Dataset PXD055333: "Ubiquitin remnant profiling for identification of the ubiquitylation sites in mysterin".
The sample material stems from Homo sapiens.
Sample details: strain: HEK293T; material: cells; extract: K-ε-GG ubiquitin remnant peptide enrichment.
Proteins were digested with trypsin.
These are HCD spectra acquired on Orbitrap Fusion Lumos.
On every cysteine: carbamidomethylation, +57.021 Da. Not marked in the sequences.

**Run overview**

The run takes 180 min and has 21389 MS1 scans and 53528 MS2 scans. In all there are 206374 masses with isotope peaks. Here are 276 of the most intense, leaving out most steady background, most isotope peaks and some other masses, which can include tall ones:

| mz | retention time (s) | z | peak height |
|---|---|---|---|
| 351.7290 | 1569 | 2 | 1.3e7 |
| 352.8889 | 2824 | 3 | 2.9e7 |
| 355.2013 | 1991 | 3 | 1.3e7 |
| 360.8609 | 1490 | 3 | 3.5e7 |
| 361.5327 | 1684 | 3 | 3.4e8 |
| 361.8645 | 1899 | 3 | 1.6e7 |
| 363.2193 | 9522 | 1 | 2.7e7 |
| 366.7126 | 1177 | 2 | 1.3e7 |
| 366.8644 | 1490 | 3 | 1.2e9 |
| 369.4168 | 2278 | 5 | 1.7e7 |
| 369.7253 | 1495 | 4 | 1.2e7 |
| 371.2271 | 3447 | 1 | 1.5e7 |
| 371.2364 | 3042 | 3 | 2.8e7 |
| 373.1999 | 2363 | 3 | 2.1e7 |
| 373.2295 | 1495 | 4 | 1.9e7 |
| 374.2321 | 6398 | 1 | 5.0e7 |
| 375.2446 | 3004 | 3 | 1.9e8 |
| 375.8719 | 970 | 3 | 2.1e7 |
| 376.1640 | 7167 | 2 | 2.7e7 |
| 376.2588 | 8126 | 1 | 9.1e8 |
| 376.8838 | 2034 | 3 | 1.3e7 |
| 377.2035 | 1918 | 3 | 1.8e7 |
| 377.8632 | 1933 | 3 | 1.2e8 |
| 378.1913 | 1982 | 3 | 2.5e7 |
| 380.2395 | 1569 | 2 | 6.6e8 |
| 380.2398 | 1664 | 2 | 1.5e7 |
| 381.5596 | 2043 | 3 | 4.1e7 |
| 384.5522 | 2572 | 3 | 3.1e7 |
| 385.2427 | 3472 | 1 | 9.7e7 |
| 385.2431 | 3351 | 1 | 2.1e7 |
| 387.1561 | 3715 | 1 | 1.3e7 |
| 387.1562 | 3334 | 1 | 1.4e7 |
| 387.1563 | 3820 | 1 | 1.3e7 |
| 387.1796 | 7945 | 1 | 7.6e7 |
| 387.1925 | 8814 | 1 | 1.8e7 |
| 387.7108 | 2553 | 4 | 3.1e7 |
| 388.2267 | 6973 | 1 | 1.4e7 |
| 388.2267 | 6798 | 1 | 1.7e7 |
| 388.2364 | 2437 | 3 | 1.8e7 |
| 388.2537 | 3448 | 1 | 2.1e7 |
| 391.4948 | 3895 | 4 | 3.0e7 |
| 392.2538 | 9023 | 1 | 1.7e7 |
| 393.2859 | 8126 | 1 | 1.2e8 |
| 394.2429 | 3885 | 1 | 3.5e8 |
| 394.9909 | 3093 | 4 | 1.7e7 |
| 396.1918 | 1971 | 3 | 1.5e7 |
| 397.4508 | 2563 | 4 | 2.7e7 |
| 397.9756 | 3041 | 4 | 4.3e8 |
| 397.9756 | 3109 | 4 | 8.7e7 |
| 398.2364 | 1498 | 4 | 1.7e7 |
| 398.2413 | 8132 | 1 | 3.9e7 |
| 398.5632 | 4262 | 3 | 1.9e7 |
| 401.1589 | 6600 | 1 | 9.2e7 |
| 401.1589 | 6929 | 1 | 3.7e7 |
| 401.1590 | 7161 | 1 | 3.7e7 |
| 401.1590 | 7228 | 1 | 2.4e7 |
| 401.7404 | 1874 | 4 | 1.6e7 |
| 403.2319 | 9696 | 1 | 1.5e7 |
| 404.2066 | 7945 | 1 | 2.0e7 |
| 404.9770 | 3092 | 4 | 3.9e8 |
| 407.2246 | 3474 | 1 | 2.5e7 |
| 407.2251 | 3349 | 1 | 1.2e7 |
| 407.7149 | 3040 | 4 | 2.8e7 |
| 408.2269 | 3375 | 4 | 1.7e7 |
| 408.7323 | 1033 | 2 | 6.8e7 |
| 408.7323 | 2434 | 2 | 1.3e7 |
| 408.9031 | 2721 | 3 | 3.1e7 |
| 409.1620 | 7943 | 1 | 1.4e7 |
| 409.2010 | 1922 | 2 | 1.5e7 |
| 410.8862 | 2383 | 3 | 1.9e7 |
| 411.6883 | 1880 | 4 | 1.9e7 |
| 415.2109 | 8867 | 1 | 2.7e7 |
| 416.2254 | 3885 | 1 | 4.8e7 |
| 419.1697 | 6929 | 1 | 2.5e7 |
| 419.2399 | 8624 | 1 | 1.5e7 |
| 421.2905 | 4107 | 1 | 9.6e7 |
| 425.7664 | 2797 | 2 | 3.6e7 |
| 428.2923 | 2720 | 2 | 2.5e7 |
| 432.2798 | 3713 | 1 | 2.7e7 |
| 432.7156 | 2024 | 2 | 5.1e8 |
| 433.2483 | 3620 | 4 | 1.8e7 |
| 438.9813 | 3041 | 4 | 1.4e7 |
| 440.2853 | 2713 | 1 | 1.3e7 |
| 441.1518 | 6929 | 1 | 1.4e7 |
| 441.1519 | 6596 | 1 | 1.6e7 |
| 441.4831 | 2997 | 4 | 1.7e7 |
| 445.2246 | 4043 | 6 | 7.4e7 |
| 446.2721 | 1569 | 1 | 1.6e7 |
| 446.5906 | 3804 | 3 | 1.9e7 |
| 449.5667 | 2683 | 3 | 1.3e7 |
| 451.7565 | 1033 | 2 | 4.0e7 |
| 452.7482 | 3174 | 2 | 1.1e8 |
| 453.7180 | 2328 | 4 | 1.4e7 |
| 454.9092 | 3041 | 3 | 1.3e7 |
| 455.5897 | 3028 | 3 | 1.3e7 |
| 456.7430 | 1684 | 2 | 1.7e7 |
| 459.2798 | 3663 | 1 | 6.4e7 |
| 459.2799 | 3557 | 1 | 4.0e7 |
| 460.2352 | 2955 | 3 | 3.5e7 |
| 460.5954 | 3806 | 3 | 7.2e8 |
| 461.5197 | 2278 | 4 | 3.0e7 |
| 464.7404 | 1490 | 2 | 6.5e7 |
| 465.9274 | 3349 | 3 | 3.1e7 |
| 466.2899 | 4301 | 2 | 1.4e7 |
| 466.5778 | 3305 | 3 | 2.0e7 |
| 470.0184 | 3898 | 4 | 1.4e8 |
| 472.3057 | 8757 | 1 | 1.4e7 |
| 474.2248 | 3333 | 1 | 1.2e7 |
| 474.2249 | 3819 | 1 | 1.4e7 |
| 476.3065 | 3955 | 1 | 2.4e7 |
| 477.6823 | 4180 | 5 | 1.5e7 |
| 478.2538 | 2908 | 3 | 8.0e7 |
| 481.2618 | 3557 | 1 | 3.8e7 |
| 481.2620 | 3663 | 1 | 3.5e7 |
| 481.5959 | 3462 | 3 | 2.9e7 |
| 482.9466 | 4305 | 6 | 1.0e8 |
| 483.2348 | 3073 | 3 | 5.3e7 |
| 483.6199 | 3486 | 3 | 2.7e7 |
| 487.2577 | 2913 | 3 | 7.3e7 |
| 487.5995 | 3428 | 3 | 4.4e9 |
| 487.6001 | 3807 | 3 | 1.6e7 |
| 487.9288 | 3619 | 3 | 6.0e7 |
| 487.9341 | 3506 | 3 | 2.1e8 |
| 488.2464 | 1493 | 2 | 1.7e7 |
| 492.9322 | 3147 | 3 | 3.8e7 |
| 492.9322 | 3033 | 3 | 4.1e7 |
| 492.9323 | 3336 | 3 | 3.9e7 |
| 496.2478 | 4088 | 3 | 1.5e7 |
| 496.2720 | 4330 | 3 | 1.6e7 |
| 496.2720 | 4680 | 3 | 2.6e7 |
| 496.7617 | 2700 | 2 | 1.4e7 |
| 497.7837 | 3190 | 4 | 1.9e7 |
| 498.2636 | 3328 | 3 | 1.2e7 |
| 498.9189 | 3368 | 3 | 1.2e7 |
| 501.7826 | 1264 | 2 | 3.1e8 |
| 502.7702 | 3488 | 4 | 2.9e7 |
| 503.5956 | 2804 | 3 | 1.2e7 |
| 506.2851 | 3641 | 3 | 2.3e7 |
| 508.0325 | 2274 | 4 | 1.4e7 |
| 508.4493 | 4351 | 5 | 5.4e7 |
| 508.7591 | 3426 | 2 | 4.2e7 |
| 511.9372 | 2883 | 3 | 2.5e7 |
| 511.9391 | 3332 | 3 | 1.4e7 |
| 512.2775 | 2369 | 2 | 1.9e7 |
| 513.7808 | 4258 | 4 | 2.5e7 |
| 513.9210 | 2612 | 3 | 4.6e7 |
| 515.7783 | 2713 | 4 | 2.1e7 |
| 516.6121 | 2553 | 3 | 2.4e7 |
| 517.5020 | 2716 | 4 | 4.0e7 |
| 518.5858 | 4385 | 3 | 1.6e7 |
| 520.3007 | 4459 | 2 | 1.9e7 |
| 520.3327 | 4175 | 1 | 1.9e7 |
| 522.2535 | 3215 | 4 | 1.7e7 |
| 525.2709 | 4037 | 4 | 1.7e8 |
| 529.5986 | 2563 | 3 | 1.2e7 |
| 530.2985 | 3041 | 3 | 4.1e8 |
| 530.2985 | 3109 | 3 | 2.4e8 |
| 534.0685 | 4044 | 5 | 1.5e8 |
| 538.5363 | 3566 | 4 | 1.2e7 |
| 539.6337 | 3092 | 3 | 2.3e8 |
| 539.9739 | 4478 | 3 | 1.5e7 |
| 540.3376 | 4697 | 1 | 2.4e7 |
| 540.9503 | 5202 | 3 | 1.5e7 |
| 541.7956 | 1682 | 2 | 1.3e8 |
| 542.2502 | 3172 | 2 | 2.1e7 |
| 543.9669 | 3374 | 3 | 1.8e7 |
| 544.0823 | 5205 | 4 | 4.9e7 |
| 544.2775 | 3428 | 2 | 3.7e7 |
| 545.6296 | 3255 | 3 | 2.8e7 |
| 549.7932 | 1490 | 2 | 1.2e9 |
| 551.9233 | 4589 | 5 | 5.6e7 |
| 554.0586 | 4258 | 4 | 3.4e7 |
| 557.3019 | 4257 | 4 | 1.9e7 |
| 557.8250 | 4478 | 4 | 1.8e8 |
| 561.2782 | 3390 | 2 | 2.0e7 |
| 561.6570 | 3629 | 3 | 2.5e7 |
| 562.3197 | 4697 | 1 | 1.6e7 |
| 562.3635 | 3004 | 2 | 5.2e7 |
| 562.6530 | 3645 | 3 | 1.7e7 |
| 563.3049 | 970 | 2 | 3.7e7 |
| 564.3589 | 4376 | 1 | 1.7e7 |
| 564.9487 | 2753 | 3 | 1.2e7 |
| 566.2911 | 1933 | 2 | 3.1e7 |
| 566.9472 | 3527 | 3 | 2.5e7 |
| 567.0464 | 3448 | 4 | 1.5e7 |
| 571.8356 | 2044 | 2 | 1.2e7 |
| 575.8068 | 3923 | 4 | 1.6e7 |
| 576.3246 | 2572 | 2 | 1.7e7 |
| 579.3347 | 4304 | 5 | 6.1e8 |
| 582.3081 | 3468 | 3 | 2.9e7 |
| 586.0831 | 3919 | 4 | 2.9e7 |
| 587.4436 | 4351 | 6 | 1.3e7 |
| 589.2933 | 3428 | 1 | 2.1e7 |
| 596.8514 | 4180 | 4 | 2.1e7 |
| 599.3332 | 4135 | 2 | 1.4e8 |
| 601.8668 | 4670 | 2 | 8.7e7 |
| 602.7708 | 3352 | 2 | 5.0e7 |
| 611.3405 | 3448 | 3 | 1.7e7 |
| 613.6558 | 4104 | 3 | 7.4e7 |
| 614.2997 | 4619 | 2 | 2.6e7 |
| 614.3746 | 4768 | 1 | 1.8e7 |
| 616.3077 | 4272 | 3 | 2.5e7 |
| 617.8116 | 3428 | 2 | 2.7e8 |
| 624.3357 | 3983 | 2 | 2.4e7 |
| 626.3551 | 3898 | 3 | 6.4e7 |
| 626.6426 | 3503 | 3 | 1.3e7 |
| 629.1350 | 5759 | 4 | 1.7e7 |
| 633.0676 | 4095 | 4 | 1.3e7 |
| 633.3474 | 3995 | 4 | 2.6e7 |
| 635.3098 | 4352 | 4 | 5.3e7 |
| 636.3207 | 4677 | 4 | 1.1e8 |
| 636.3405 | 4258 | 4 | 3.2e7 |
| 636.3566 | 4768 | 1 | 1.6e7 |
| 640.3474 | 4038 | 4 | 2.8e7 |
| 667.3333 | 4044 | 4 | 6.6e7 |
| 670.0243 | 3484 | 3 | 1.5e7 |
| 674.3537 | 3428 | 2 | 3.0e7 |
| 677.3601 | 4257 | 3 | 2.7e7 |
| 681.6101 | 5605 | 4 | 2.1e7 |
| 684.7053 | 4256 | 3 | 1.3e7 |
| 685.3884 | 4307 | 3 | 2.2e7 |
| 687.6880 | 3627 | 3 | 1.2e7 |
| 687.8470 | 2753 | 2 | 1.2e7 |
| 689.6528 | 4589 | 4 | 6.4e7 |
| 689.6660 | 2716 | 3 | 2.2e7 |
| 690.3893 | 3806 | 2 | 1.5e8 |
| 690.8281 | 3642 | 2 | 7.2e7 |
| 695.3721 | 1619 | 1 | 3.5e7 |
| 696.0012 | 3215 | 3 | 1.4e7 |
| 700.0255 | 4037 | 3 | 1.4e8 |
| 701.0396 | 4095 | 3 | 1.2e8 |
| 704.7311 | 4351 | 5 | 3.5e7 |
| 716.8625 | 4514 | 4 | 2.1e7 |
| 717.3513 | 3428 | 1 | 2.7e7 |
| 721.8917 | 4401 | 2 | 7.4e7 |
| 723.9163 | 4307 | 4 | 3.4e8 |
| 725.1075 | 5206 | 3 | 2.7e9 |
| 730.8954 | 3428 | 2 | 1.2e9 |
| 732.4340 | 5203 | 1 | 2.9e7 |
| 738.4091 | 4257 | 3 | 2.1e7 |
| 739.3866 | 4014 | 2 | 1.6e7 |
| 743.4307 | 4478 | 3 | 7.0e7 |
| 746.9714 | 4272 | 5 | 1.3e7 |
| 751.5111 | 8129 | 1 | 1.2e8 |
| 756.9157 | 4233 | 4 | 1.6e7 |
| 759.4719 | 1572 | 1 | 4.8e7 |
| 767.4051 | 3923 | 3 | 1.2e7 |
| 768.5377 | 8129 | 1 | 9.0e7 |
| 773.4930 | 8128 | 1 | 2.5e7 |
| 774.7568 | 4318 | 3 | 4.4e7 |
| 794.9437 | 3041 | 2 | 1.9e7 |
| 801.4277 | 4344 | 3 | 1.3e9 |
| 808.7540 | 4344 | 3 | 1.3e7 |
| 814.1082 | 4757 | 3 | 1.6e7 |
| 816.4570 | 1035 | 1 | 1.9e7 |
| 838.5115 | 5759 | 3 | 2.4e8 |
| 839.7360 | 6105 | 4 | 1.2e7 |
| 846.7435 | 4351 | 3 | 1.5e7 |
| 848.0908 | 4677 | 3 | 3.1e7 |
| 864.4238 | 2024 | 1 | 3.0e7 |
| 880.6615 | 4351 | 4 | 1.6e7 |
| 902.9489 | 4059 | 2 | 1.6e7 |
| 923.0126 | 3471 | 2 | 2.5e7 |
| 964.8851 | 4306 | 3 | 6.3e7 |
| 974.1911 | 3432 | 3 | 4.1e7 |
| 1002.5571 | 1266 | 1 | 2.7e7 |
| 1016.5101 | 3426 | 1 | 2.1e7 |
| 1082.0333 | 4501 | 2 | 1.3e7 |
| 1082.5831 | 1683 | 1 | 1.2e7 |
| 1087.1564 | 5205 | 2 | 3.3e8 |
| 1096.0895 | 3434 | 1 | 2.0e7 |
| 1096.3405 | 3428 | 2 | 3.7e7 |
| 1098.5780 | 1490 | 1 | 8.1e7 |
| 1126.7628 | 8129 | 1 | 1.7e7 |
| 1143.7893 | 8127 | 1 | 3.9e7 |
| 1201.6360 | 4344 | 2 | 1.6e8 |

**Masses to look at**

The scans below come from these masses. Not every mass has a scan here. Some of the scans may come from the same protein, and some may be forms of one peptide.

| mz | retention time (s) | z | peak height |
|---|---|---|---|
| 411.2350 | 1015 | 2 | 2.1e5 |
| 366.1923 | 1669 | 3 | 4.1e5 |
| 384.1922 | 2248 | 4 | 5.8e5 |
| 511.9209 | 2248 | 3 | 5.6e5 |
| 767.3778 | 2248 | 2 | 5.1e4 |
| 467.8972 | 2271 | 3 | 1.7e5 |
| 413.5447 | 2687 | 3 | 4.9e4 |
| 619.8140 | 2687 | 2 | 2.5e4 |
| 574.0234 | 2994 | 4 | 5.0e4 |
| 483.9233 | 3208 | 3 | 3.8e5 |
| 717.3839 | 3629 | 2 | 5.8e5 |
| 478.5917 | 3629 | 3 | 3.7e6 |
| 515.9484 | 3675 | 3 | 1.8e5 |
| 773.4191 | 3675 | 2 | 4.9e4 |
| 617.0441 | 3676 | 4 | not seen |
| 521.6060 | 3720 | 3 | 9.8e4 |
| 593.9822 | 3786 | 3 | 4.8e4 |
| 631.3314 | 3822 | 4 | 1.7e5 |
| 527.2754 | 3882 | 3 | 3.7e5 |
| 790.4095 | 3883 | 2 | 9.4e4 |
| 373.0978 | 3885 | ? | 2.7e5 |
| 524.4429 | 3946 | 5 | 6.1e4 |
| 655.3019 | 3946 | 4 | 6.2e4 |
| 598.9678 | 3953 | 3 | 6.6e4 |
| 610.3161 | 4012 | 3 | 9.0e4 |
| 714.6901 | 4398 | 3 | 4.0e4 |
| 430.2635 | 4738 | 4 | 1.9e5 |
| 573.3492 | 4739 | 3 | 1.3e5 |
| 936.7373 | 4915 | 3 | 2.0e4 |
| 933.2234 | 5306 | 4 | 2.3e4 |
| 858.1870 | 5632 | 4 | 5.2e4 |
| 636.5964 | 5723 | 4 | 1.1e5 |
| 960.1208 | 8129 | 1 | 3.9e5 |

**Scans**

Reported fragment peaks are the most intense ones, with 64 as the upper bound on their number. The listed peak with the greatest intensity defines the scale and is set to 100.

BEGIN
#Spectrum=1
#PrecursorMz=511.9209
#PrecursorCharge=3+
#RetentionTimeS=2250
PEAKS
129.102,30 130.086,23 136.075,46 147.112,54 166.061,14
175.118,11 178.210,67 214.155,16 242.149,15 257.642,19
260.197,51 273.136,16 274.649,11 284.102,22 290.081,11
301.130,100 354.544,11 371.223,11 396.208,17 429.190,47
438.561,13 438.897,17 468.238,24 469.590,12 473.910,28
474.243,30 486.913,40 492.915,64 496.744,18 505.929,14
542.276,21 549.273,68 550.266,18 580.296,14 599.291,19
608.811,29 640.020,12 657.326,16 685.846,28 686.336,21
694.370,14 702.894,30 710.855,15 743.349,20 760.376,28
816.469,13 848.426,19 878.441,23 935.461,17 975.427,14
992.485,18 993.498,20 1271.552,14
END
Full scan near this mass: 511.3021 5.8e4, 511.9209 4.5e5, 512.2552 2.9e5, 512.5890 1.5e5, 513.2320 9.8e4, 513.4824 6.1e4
Proposed peptide: YHQIGSGK[GG]CEIK
Probability correct: 99%
What each peak is: 147.112 y1+, 260.197 y2+, 549.273 y4+, 396.208 y5++, 848.426 y6+, 935.461 y7+, 468.238 y7++, 992.485 y8+, 496.744 y8++, 685.846 y11++, 301.130 b2+, 429.190 b3+, 542.276 b4+, 599.291 b5+, 686.336 b6+, 743.349 b7+, 129.102 y1-H2O+, 130.086 y1-NH3+, 371.223 y3-H2O+, 608.811 y10-NH3++, 273.136 a2+, 214.155 internal QI-CO, 242.149 internal QI, 290.081 internal CE, 136.075 imm. Y

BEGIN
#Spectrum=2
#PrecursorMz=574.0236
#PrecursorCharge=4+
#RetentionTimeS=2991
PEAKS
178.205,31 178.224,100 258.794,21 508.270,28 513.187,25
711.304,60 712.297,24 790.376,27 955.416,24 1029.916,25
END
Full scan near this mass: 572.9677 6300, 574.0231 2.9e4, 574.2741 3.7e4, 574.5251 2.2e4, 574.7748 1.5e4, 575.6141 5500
Proposed peptide: NALIHK[GG]SSVNCPFSSQDM[Oxidation]K
Probability correct: 60%
What each peak is: 711.304 y6+, 955.416 y8+

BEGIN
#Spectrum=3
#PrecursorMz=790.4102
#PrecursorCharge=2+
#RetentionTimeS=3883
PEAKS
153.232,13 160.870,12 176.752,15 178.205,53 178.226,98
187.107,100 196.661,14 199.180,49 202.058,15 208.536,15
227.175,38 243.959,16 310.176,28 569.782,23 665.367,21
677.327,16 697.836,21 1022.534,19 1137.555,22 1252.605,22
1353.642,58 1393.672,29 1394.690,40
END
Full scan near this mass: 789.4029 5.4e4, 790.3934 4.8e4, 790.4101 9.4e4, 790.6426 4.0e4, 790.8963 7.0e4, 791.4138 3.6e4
Proposed peptide: LLTDDGNK[GG]WLYK
Probability correct: 90%
What each peak is: 310.176 y2+, 1022.534 y7+, 1137.555 y8+, 1252.605 y9+, 1353.642 y10+, 677.327 y10++, 227.175 b2+, 199.180 a2+

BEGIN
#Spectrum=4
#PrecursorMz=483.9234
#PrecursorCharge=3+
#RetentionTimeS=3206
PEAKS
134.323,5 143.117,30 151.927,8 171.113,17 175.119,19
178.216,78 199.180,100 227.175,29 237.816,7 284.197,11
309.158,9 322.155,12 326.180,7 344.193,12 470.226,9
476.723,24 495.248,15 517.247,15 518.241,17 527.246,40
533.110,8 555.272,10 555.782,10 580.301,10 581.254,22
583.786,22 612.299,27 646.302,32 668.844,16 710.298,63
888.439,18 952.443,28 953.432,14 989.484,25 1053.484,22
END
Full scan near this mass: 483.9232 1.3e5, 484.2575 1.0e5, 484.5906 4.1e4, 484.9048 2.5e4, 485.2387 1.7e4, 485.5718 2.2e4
Proposed peptide: LLGITK[GG]ECVM[Oxidation]R
Probability correct: 99%
What each peak is: 175.119 y1+, 322.155 y2+, 581.254 y4+, 710.298 y5+, 952.443 y6+, 476.723 y6++, 1053.484 y7+, 527.246 y7++, 583.786 y8++, 612.299 y9++, 668.844 y10++, 227.175 b2+, 284.197 b3+, 646.302 y5-CH4SO+, 888.439 y6-CH4SO+, 989.484 y7-CH4SO+, 495.248 y7-CH4SO++, 518.241 y7-H2O++, 580.301 y9-CH4SO++, 199.180 a2+, 143.117 internal LG-CO, 171.113 internal LG, 344.193 internal TK[GG]

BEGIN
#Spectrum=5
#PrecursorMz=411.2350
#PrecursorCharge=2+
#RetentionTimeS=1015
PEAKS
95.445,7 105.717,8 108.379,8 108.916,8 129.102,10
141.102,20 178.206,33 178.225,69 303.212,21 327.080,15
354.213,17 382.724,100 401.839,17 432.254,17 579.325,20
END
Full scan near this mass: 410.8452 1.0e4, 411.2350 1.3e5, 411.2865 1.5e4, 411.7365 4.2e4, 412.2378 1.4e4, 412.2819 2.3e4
Proposed peptide: unassigned

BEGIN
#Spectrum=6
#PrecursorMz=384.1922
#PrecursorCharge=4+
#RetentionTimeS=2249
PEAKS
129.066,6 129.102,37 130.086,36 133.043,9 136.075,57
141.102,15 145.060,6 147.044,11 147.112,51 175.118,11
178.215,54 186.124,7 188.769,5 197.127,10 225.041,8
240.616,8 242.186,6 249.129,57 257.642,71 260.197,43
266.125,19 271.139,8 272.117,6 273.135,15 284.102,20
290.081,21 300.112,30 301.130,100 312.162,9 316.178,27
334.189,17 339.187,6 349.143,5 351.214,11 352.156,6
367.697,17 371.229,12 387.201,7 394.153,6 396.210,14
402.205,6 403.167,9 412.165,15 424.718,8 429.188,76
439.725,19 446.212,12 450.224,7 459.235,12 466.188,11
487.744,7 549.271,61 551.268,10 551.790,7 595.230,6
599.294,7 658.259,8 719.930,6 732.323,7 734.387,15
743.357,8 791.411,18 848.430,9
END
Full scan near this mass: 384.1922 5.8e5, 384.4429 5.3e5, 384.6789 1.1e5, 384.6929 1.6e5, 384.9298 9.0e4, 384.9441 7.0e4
Same neutral mass as scan 1, at another charge and at about the same time. The peaks in common include that scan's b2+, b3+, b5+, y1+, y2+, y4+, y5++ and y6+.
Proposed peptide: YHQIGSGK[GG]CEIK
Probability correct: 99%
What each peak is: 147.112 y1+, 260.197 y2+, 549.271 y4+, 791.411 y5+, 396.210 y5++, 848.430 y6+, 424.718 y6++, 301.130 b2+, 429.188 b3+, 599.294 b5+, 129.102 y1-H2O+, 130.086 y1-NH3+, 242.186 y2-H2O+, 371.229 y3-H2O+, 387.201 y5-H2O++, 487.744 y8-H2O++, 412.165 b3-NH3+, 273.135 a2+, 145.060 internal GS, 266.125 internal HQ, 290.081 internal CE, 403.167 internal CEI, 133.043 imm. C(cam), 136.075 imm. Y

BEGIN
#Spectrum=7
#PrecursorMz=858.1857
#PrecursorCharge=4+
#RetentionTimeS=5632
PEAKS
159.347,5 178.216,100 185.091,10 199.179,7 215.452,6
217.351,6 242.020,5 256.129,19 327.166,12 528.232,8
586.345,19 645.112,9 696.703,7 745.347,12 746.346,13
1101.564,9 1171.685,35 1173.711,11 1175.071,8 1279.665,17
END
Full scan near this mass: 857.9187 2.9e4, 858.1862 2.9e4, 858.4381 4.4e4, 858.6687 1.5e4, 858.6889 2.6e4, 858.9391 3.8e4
Proposed peptide: [Acetyl]-AAAANSGSSLPLFDCPTWAGK[GG]PPPGLHLDVVK
Probability correct: 60%
What each peak is: 1171.685 y11+, 586.345 y11++, 1279.665 y22++, 185.091 b2+, 256.129 b3+, 327.166 b4+

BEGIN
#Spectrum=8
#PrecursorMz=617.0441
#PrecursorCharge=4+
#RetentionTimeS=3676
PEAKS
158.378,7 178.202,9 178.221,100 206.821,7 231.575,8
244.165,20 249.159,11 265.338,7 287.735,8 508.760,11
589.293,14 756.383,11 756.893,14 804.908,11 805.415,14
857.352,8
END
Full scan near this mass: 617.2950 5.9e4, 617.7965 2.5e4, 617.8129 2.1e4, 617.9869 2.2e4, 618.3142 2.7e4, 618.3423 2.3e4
Proposed peptide: YICTGDFPPGTK[GG]GNTFVHDPK
Probability correct: 60%
What each peak is: 244.165 y2+, 756.383 y13++, 804.908 y14++, 857.352 b7+, 249.159 a2+, 805.415 y14++ isotope

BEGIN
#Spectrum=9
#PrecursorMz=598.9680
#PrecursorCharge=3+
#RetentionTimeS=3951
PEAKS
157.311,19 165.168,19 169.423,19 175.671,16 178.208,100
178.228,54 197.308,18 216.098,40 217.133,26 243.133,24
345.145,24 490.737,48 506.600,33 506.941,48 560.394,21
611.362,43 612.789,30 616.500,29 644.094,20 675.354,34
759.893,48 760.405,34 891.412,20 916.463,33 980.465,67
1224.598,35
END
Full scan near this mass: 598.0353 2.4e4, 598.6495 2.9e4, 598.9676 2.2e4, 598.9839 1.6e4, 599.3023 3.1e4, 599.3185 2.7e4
Proposed peptide: SQEIIPFPSTK[GG]M[Oxidation]MR
Probability correct: 55%
Alternatives: SQEIIPFPSTK[GG]MM[Oxidation]R, probability 35%
Localization is not certain.
What each peak is for the leading candidate: 980.465 y7+, 490.737 y7++, 1224.598 y9+, 612.789 y9++, 216.098 b2+, 345.145 b3+, 916.463 y7-CH4SO+

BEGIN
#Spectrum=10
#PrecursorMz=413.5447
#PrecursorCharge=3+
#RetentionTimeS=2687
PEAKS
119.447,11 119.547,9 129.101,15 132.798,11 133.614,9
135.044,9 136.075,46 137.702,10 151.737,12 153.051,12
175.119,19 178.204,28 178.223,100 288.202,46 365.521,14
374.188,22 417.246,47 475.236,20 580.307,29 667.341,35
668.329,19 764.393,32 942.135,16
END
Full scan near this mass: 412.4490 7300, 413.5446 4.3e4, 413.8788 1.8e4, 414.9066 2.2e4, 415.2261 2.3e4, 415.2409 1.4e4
Proposed peptide: K[GG]MTPSYEIR
Probability correct: 99%
What each peak is: 175.119 y1+, 288.202 y2+, 417.246 y3+, 580.307 y4+, 667.341 y5+, 764.393 y6+, 374.188 b2+, 475.236 b3+, 136.075 imm. Y

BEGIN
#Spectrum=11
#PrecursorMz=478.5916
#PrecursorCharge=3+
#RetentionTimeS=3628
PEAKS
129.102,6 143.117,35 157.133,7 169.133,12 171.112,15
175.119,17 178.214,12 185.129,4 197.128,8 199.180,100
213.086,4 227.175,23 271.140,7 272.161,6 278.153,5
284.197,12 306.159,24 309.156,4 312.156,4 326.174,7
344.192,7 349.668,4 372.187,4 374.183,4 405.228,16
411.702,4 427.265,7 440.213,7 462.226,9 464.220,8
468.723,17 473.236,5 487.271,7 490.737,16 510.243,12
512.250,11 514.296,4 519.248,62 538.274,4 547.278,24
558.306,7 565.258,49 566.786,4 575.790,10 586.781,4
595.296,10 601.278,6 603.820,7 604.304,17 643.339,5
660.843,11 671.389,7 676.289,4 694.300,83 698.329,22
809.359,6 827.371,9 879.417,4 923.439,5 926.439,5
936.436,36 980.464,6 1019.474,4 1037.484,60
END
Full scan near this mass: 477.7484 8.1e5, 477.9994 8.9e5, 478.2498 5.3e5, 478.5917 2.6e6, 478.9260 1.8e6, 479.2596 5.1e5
Compared with scan 4, this peptide measures about 16.00 Da lighter. Recurring here: scan 4's b2+, b3+ and y1+. Moved by the same mass, divided by the ion's charge: scan 4's y2+ to 306.159, y4+ to 565.258, y5+ to 694.300, y6+ to 936.436, y6++ to 468.723.
Proposed peptide: LLGITK[GG]ECVMR
Probability correct: 99%
What each peak is: 175.119 y1+, 306.159 y2+, 405.228 y3+, 565.258 y4+, 694.300 y5+, 936.436 y6+, 468.723 y6++, 1037.484 y7+, 519.248 y7++, 575.790 y8++, 604.304 y9++, 660.843 y10++, 227.175 b2+, 284.197 b3+, 676.289 y5-H2O+, 1019.474 y7-H2O+, 510.243 y7-H2O++, 566.786 y8-H2O++, 595.296 y9-H2O++, 199.180 a2+, 143.117 internal LG-CO, 171.112 internal LG, 272.161 internal GIT, 344.192 internal TK[GG], 372.187 internal K[GG]E, 473.236 internal TK[GG]E, 514.296 internal GITK[GG]

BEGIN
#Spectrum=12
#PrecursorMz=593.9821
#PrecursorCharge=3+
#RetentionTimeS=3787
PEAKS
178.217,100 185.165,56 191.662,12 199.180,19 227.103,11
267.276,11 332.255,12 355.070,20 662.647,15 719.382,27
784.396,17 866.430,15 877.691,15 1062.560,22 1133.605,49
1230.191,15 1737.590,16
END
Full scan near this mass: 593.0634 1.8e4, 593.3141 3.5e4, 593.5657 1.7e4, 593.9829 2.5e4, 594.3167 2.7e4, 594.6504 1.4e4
Proposed peptide: VIAEAYATK[GG]GLCLEK
Probability correct: 90%
What each peak is: 719.382 y6+, 1062.560 y8+, 1133.605 y9+, 784.396 y13++, 185.165 a2+

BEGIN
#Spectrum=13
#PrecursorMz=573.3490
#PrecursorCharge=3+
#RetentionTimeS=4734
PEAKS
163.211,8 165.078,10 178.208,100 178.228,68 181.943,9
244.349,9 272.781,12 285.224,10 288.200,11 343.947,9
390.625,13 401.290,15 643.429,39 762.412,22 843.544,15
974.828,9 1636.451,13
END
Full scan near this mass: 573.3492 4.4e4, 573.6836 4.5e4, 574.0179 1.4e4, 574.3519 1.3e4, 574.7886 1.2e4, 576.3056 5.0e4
Proposed peptide: TPLHEIALSIK[GG]LLR
Probability correct: 90%
What each peak is: 288.200 y2+, 401.290 y3+, 643.429 y4+, 843.544 y6+, 762.412 b7+

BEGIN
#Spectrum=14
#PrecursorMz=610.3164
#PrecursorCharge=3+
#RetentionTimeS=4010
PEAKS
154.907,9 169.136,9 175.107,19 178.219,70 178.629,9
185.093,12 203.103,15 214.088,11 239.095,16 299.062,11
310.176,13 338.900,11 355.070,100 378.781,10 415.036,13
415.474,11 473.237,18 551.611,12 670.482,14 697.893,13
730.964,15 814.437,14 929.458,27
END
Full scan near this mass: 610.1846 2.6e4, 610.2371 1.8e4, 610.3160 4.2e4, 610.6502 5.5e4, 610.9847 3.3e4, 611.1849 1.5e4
Proposed peptide: TTELVNK[GG]DLDIYYK
Probability correct: 90%
What each peak is: 310.176 y2+, 473.237 y3+, 814.437 y6+, 929.458 y7+, 203.103 b2+, 185.093 b2-H2O+, 175.107 a2+

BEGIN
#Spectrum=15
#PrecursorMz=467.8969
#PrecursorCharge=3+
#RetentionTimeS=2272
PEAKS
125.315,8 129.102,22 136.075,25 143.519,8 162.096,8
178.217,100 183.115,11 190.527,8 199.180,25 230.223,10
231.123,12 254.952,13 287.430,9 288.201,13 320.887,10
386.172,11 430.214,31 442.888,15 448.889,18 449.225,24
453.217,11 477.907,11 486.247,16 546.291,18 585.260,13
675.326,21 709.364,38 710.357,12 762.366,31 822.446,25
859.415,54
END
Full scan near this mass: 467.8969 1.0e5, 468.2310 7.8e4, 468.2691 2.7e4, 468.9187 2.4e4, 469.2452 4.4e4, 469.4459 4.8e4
Proposed peptide: YK[GG]HPSEEELR
Probability correct: 99%
What each peak is: 288.201 y2+, 546.291 y4+, 675.326 y5+, 762.366 y6+, 859.415 y7+, 430.214 y7++, 136.075 imm. Y

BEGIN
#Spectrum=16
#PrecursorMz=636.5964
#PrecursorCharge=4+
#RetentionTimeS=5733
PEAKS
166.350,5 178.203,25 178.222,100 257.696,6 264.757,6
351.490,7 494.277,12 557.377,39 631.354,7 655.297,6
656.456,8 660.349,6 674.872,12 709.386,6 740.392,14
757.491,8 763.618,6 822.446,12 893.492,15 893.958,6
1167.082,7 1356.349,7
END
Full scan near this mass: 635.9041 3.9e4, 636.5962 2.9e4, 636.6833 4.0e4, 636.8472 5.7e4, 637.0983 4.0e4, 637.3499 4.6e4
Proposed peptide: FESILPRPHASIMFCTVGVLLR
Probability correct: 60%
What each peak is: 557.377 y5+, 757.491 y7+, 674.872 b12++, 740.392 b13++

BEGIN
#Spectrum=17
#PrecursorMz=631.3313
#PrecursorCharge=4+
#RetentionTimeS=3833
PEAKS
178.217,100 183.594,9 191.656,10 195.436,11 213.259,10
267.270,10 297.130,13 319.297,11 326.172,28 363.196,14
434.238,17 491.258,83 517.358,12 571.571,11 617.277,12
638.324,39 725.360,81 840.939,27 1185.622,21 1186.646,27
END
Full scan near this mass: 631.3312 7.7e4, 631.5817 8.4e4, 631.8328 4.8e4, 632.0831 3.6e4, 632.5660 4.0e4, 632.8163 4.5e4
Proposed peptide: LEPHK[GG]PQQIPIDSTVSFGASTR
Probability correct: 90%
What each peak is: 363.196 y3+, 434.238 y4+, 491.258 y5+, 638.324 y6+, 725.360 y7+, 1185.622 b9+, 840.939 b14-H2O++, 326.172 internal PID

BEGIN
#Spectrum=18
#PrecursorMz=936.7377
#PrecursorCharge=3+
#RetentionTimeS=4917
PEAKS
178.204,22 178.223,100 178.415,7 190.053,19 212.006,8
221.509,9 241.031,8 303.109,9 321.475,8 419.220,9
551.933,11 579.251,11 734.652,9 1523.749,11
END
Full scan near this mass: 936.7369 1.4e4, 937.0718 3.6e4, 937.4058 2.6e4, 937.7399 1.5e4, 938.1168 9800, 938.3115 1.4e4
Proposed peptide: [Acetyl]-M[Oxidation]EDMNEYSNIEEFAEGSK[GG]INASK
Probability correct: 45%
Alternatives: [Acetyl]-MEDM[Oxidation]NEYSNIEEFAEGSK[GG]INASK, probability 10%
Localization is not certain.
What each peak is for the leading candidate: 419.220 y4+, 1523.749 y13+, 190.053 b1+

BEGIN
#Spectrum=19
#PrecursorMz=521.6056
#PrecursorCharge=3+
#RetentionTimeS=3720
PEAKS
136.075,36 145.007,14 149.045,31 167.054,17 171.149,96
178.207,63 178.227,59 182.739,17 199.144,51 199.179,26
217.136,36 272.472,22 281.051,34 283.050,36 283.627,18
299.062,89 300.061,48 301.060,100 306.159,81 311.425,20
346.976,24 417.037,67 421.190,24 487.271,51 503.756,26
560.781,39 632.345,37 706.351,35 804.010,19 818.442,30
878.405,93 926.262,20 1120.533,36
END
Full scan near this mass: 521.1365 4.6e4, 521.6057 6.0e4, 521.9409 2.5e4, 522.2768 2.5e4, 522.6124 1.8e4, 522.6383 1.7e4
Proposed peptide: VVMLK[GG]GDTALDMR
Probability correct: 99%
What each peak is: 306.159 y2+, 421.190 y3+, 706.351 y6+, 878.405 y8+, 1120.533 y9+, 560.781 y9++, 199.144 b2+, 171.149 a2+, 487.271 internal MLK[GG]

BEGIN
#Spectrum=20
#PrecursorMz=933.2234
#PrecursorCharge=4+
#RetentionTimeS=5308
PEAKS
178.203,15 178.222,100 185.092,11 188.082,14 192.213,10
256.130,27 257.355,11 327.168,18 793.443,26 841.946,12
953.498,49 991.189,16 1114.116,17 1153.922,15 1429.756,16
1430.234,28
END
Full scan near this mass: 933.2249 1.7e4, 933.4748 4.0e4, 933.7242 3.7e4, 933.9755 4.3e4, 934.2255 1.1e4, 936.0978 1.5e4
Proposed peptide: [Acetyl]-AAAANSGSSLPLFDCPTWAGKPPPGLHLDVVK[GG]GDK
Probability correct: 55%
What each peak is: 793.443 y14++, 1429.756 y25++, 953.498 y25+++, 991.189 y26+++, 185.092 b2+, 256.130 b3+, 327.168 b4+

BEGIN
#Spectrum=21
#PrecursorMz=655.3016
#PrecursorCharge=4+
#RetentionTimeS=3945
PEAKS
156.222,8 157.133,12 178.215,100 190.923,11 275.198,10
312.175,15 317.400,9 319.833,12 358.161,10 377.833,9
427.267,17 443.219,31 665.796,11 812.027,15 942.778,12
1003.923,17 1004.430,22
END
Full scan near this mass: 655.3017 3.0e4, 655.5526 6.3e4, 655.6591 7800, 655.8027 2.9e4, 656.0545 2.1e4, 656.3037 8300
Proposed peptide: ALK[GG]GQYNFDHPDAFDNDLMHR
Probability correct: 90%
What each peak is: 312.175 y2+, 443.219 y3+, 665.796 y11++, 1003.923 y16++, 812.027 y19+++, 427.267 b3+, 157.133 a2+, 1004.430 y16++ isotope

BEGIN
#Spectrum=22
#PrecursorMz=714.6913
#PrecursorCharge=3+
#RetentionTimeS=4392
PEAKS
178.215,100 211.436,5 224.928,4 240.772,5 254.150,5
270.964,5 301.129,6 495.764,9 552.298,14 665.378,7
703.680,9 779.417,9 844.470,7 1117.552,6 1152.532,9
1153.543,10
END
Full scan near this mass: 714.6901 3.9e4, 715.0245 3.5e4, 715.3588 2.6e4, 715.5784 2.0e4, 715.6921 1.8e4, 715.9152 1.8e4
Proposed peptide: [Gln->pyro-Glu]-QLAQYHAK[GG]DPNNLFMVR
Probability correct: 90%
What each peak is: 552.298 y4+, 665.378 y5+, 779.417 y6+, 495.764 y8++, 1152.532 b9+, 1153.543 b9+ isotope

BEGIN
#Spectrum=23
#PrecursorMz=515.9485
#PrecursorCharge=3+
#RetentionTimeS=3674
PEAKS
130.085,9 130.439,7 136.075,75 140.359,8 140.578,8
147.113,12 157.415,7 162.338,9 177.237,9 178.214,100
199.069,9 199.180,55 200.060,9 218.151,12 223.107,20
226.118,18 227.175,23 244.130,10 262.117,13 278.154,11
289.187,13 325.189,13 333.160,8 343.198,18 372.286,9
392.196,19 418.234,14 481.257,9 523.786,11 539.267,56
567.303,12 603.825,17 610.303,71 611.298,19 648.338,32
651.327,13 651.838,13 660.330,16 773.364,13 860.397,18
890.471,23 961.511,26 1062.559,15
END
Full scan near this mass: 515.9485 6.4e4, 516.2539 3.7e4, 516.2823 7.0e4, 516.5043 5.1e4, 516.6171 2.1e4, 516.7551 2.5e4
Proposed peptide: ILADATAK[GG]MVEAAK
Probability correct: 99%
What each peak is: 147.113 y1+, 218.151 y2+, 289.187 y3+, 418.234 y4+, 648.338 y6+, 890.471 y7+, 961.511 y8+, 481.257 y8++, 1062.559 y9+, 567.303 y10++, 660.330 y12++, 227.175 b2+, 130.085 y1-NH3+, 651.327 y12-H2O++, 199.180 a2+, 226.118 internal ATA-H2O, 244.130 internal ATA

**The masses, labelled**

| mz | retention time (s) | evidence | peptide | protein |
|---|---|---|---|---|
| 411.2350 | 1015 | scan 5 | unassigned | - |
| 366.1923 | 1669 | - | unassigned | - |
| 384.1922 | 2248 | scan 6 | YHQIGSGK[GG]CEIK | HNRNPDL |
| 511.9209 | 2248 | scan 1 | YHQIGSGK[GG]CEIK | HNRNPDL |
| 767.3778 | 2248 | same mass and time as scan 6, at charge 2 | YHQIGSGK[GG]CEIK | HNRNPDL |
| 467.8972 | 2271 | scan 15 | YK[GG]HPSEEELR | TMEM161A |
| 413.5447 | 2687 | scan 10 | K[GG]MTPSYEIR | DHX9 |
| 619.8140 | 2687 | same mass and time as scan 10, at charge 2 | K[GG]MTPSYEIR | DHX9 |
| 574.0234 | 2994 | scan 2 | NALIHK[GG]SSVNCPFSSQDM[Oxidation]K (uncertain) | DHX9, if the peptide is right |
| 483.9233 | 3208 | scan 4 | LLGITK[GG]ECVM[Oxidation]R | TLN1 |
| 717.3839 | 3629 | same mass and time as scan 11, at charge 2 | LLGITK[GG]ECVMR | TLN1 |
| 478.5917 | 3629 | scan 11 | LLGITK[GG]ECVMR | TLN1 |
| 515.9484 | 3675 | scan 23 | ILADATAK[GG]MVEAAK | TLN1 |
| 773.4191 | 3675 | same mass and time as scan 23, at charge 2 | ILADATAK[GG]MVEAAK | TLN1 |
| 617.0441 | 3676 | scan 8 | YICTGDFPPGTK[GG]GNTFVHDPK (uncertain) | RAD50, if the peptide is right |
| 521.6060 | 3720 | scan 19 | VVMLK[GG]GDTALDMR | RAD50 |
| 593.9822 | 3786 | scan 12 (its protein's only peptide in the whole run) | VIAEAYATK[GG]GLCLEK | TTC7B (rests on one peptide) |
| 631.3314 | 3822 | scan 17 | LEPHK[GG]PQQIPIDSTVSFGASTR | PPP1R8 |
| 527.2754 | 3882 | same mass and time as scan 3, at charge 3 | LLTDDGNK[GG]WLYK | PSMD2 |
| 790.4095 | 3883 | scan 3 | LLTDDGNK[GG]WLYK | PSMD2 |
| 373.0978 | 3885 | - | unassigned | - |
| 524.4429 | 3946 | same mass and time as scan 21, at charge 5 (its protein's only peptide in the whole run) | ALK[GG]GQYNFDHPDAFDNDLMHR | UCK1 (rests on one peptide) |
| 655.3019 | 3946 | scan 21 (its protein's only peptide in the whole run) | ALK[GG]GQYNFDHPDAFDNDLMHR | UCK1 (rests on one peptide) |
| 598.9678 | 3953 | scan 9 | SQEIIPFPSTK[GG]M[Oxidation]MR (site uncertain) | TDP2 |
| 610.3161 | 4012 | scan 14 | TTELVNK[GG]DLDIYYK | RAD50 |
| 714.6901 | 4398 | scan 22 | [Gln->pyro-Glu]-QLAQYHAK[GG]DPNNLFMVR | PSMD2 |
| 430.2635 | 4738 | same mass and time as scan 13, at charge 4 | TPLHEIALSIK[GG]LLR | DHX9 |
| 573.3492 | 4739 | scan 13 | TPLHEIALSIK[GG]LLR | DHX9 |
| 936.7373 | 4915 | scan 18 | [Acetyl]-M[Oxidation]EDMNEYSNIEEFAEGSK[GG]INASK (only a guess) | HNRNPDL, if the peptide is right |
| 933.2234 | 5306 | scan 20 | [Acetyl]-AAAANSGSSLPLFDCPTWAGKPPPGLHLDVVK[GG]GDK (uncertain) | PPP1R8, if the peptide is right |
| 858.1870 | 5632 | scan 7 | [Acetyl]-AAAANSGSSLPLFDCPTWAGK[GG]PPPGLHLDVVK (uncertain) | PPP1R8, if the peptide is right |
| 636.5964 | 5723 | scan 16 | FESILPRPHASIMFCTVGVLLR (uncertain) | DHX9, if the peptide is right |
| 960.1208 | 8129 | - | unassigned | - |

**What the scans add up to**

- Scans 3 and 22: 2 peptides of 26S proteasome non-ATPase regulatory subunit 2 (PSMD2, Q13200). These scans cover residues 390-401 and 747-763 of its 908 residues.
- Scans 4, 11 and 23: 2 peptides of Talin-1 (TLN1, Q9Y490). These scans cover residues 329-339 and 862-875 of its 2541 residues.
- Scans 10 and 13: 2 peptides of ATP-dependent RNA helicase A (DHX9, Q08211). These scans cover residues 16-24 and 796-809 of its 1270 residues. Scans 2 and 16 may belong here too.
- Scans 14 and 19: 2 peptides of DNA repair protein RAD50 (RAD50, Q92878). These scans cover residues 1113-1126 and 1186-1198 of its 1312 residues. Scan 8 may belong here too.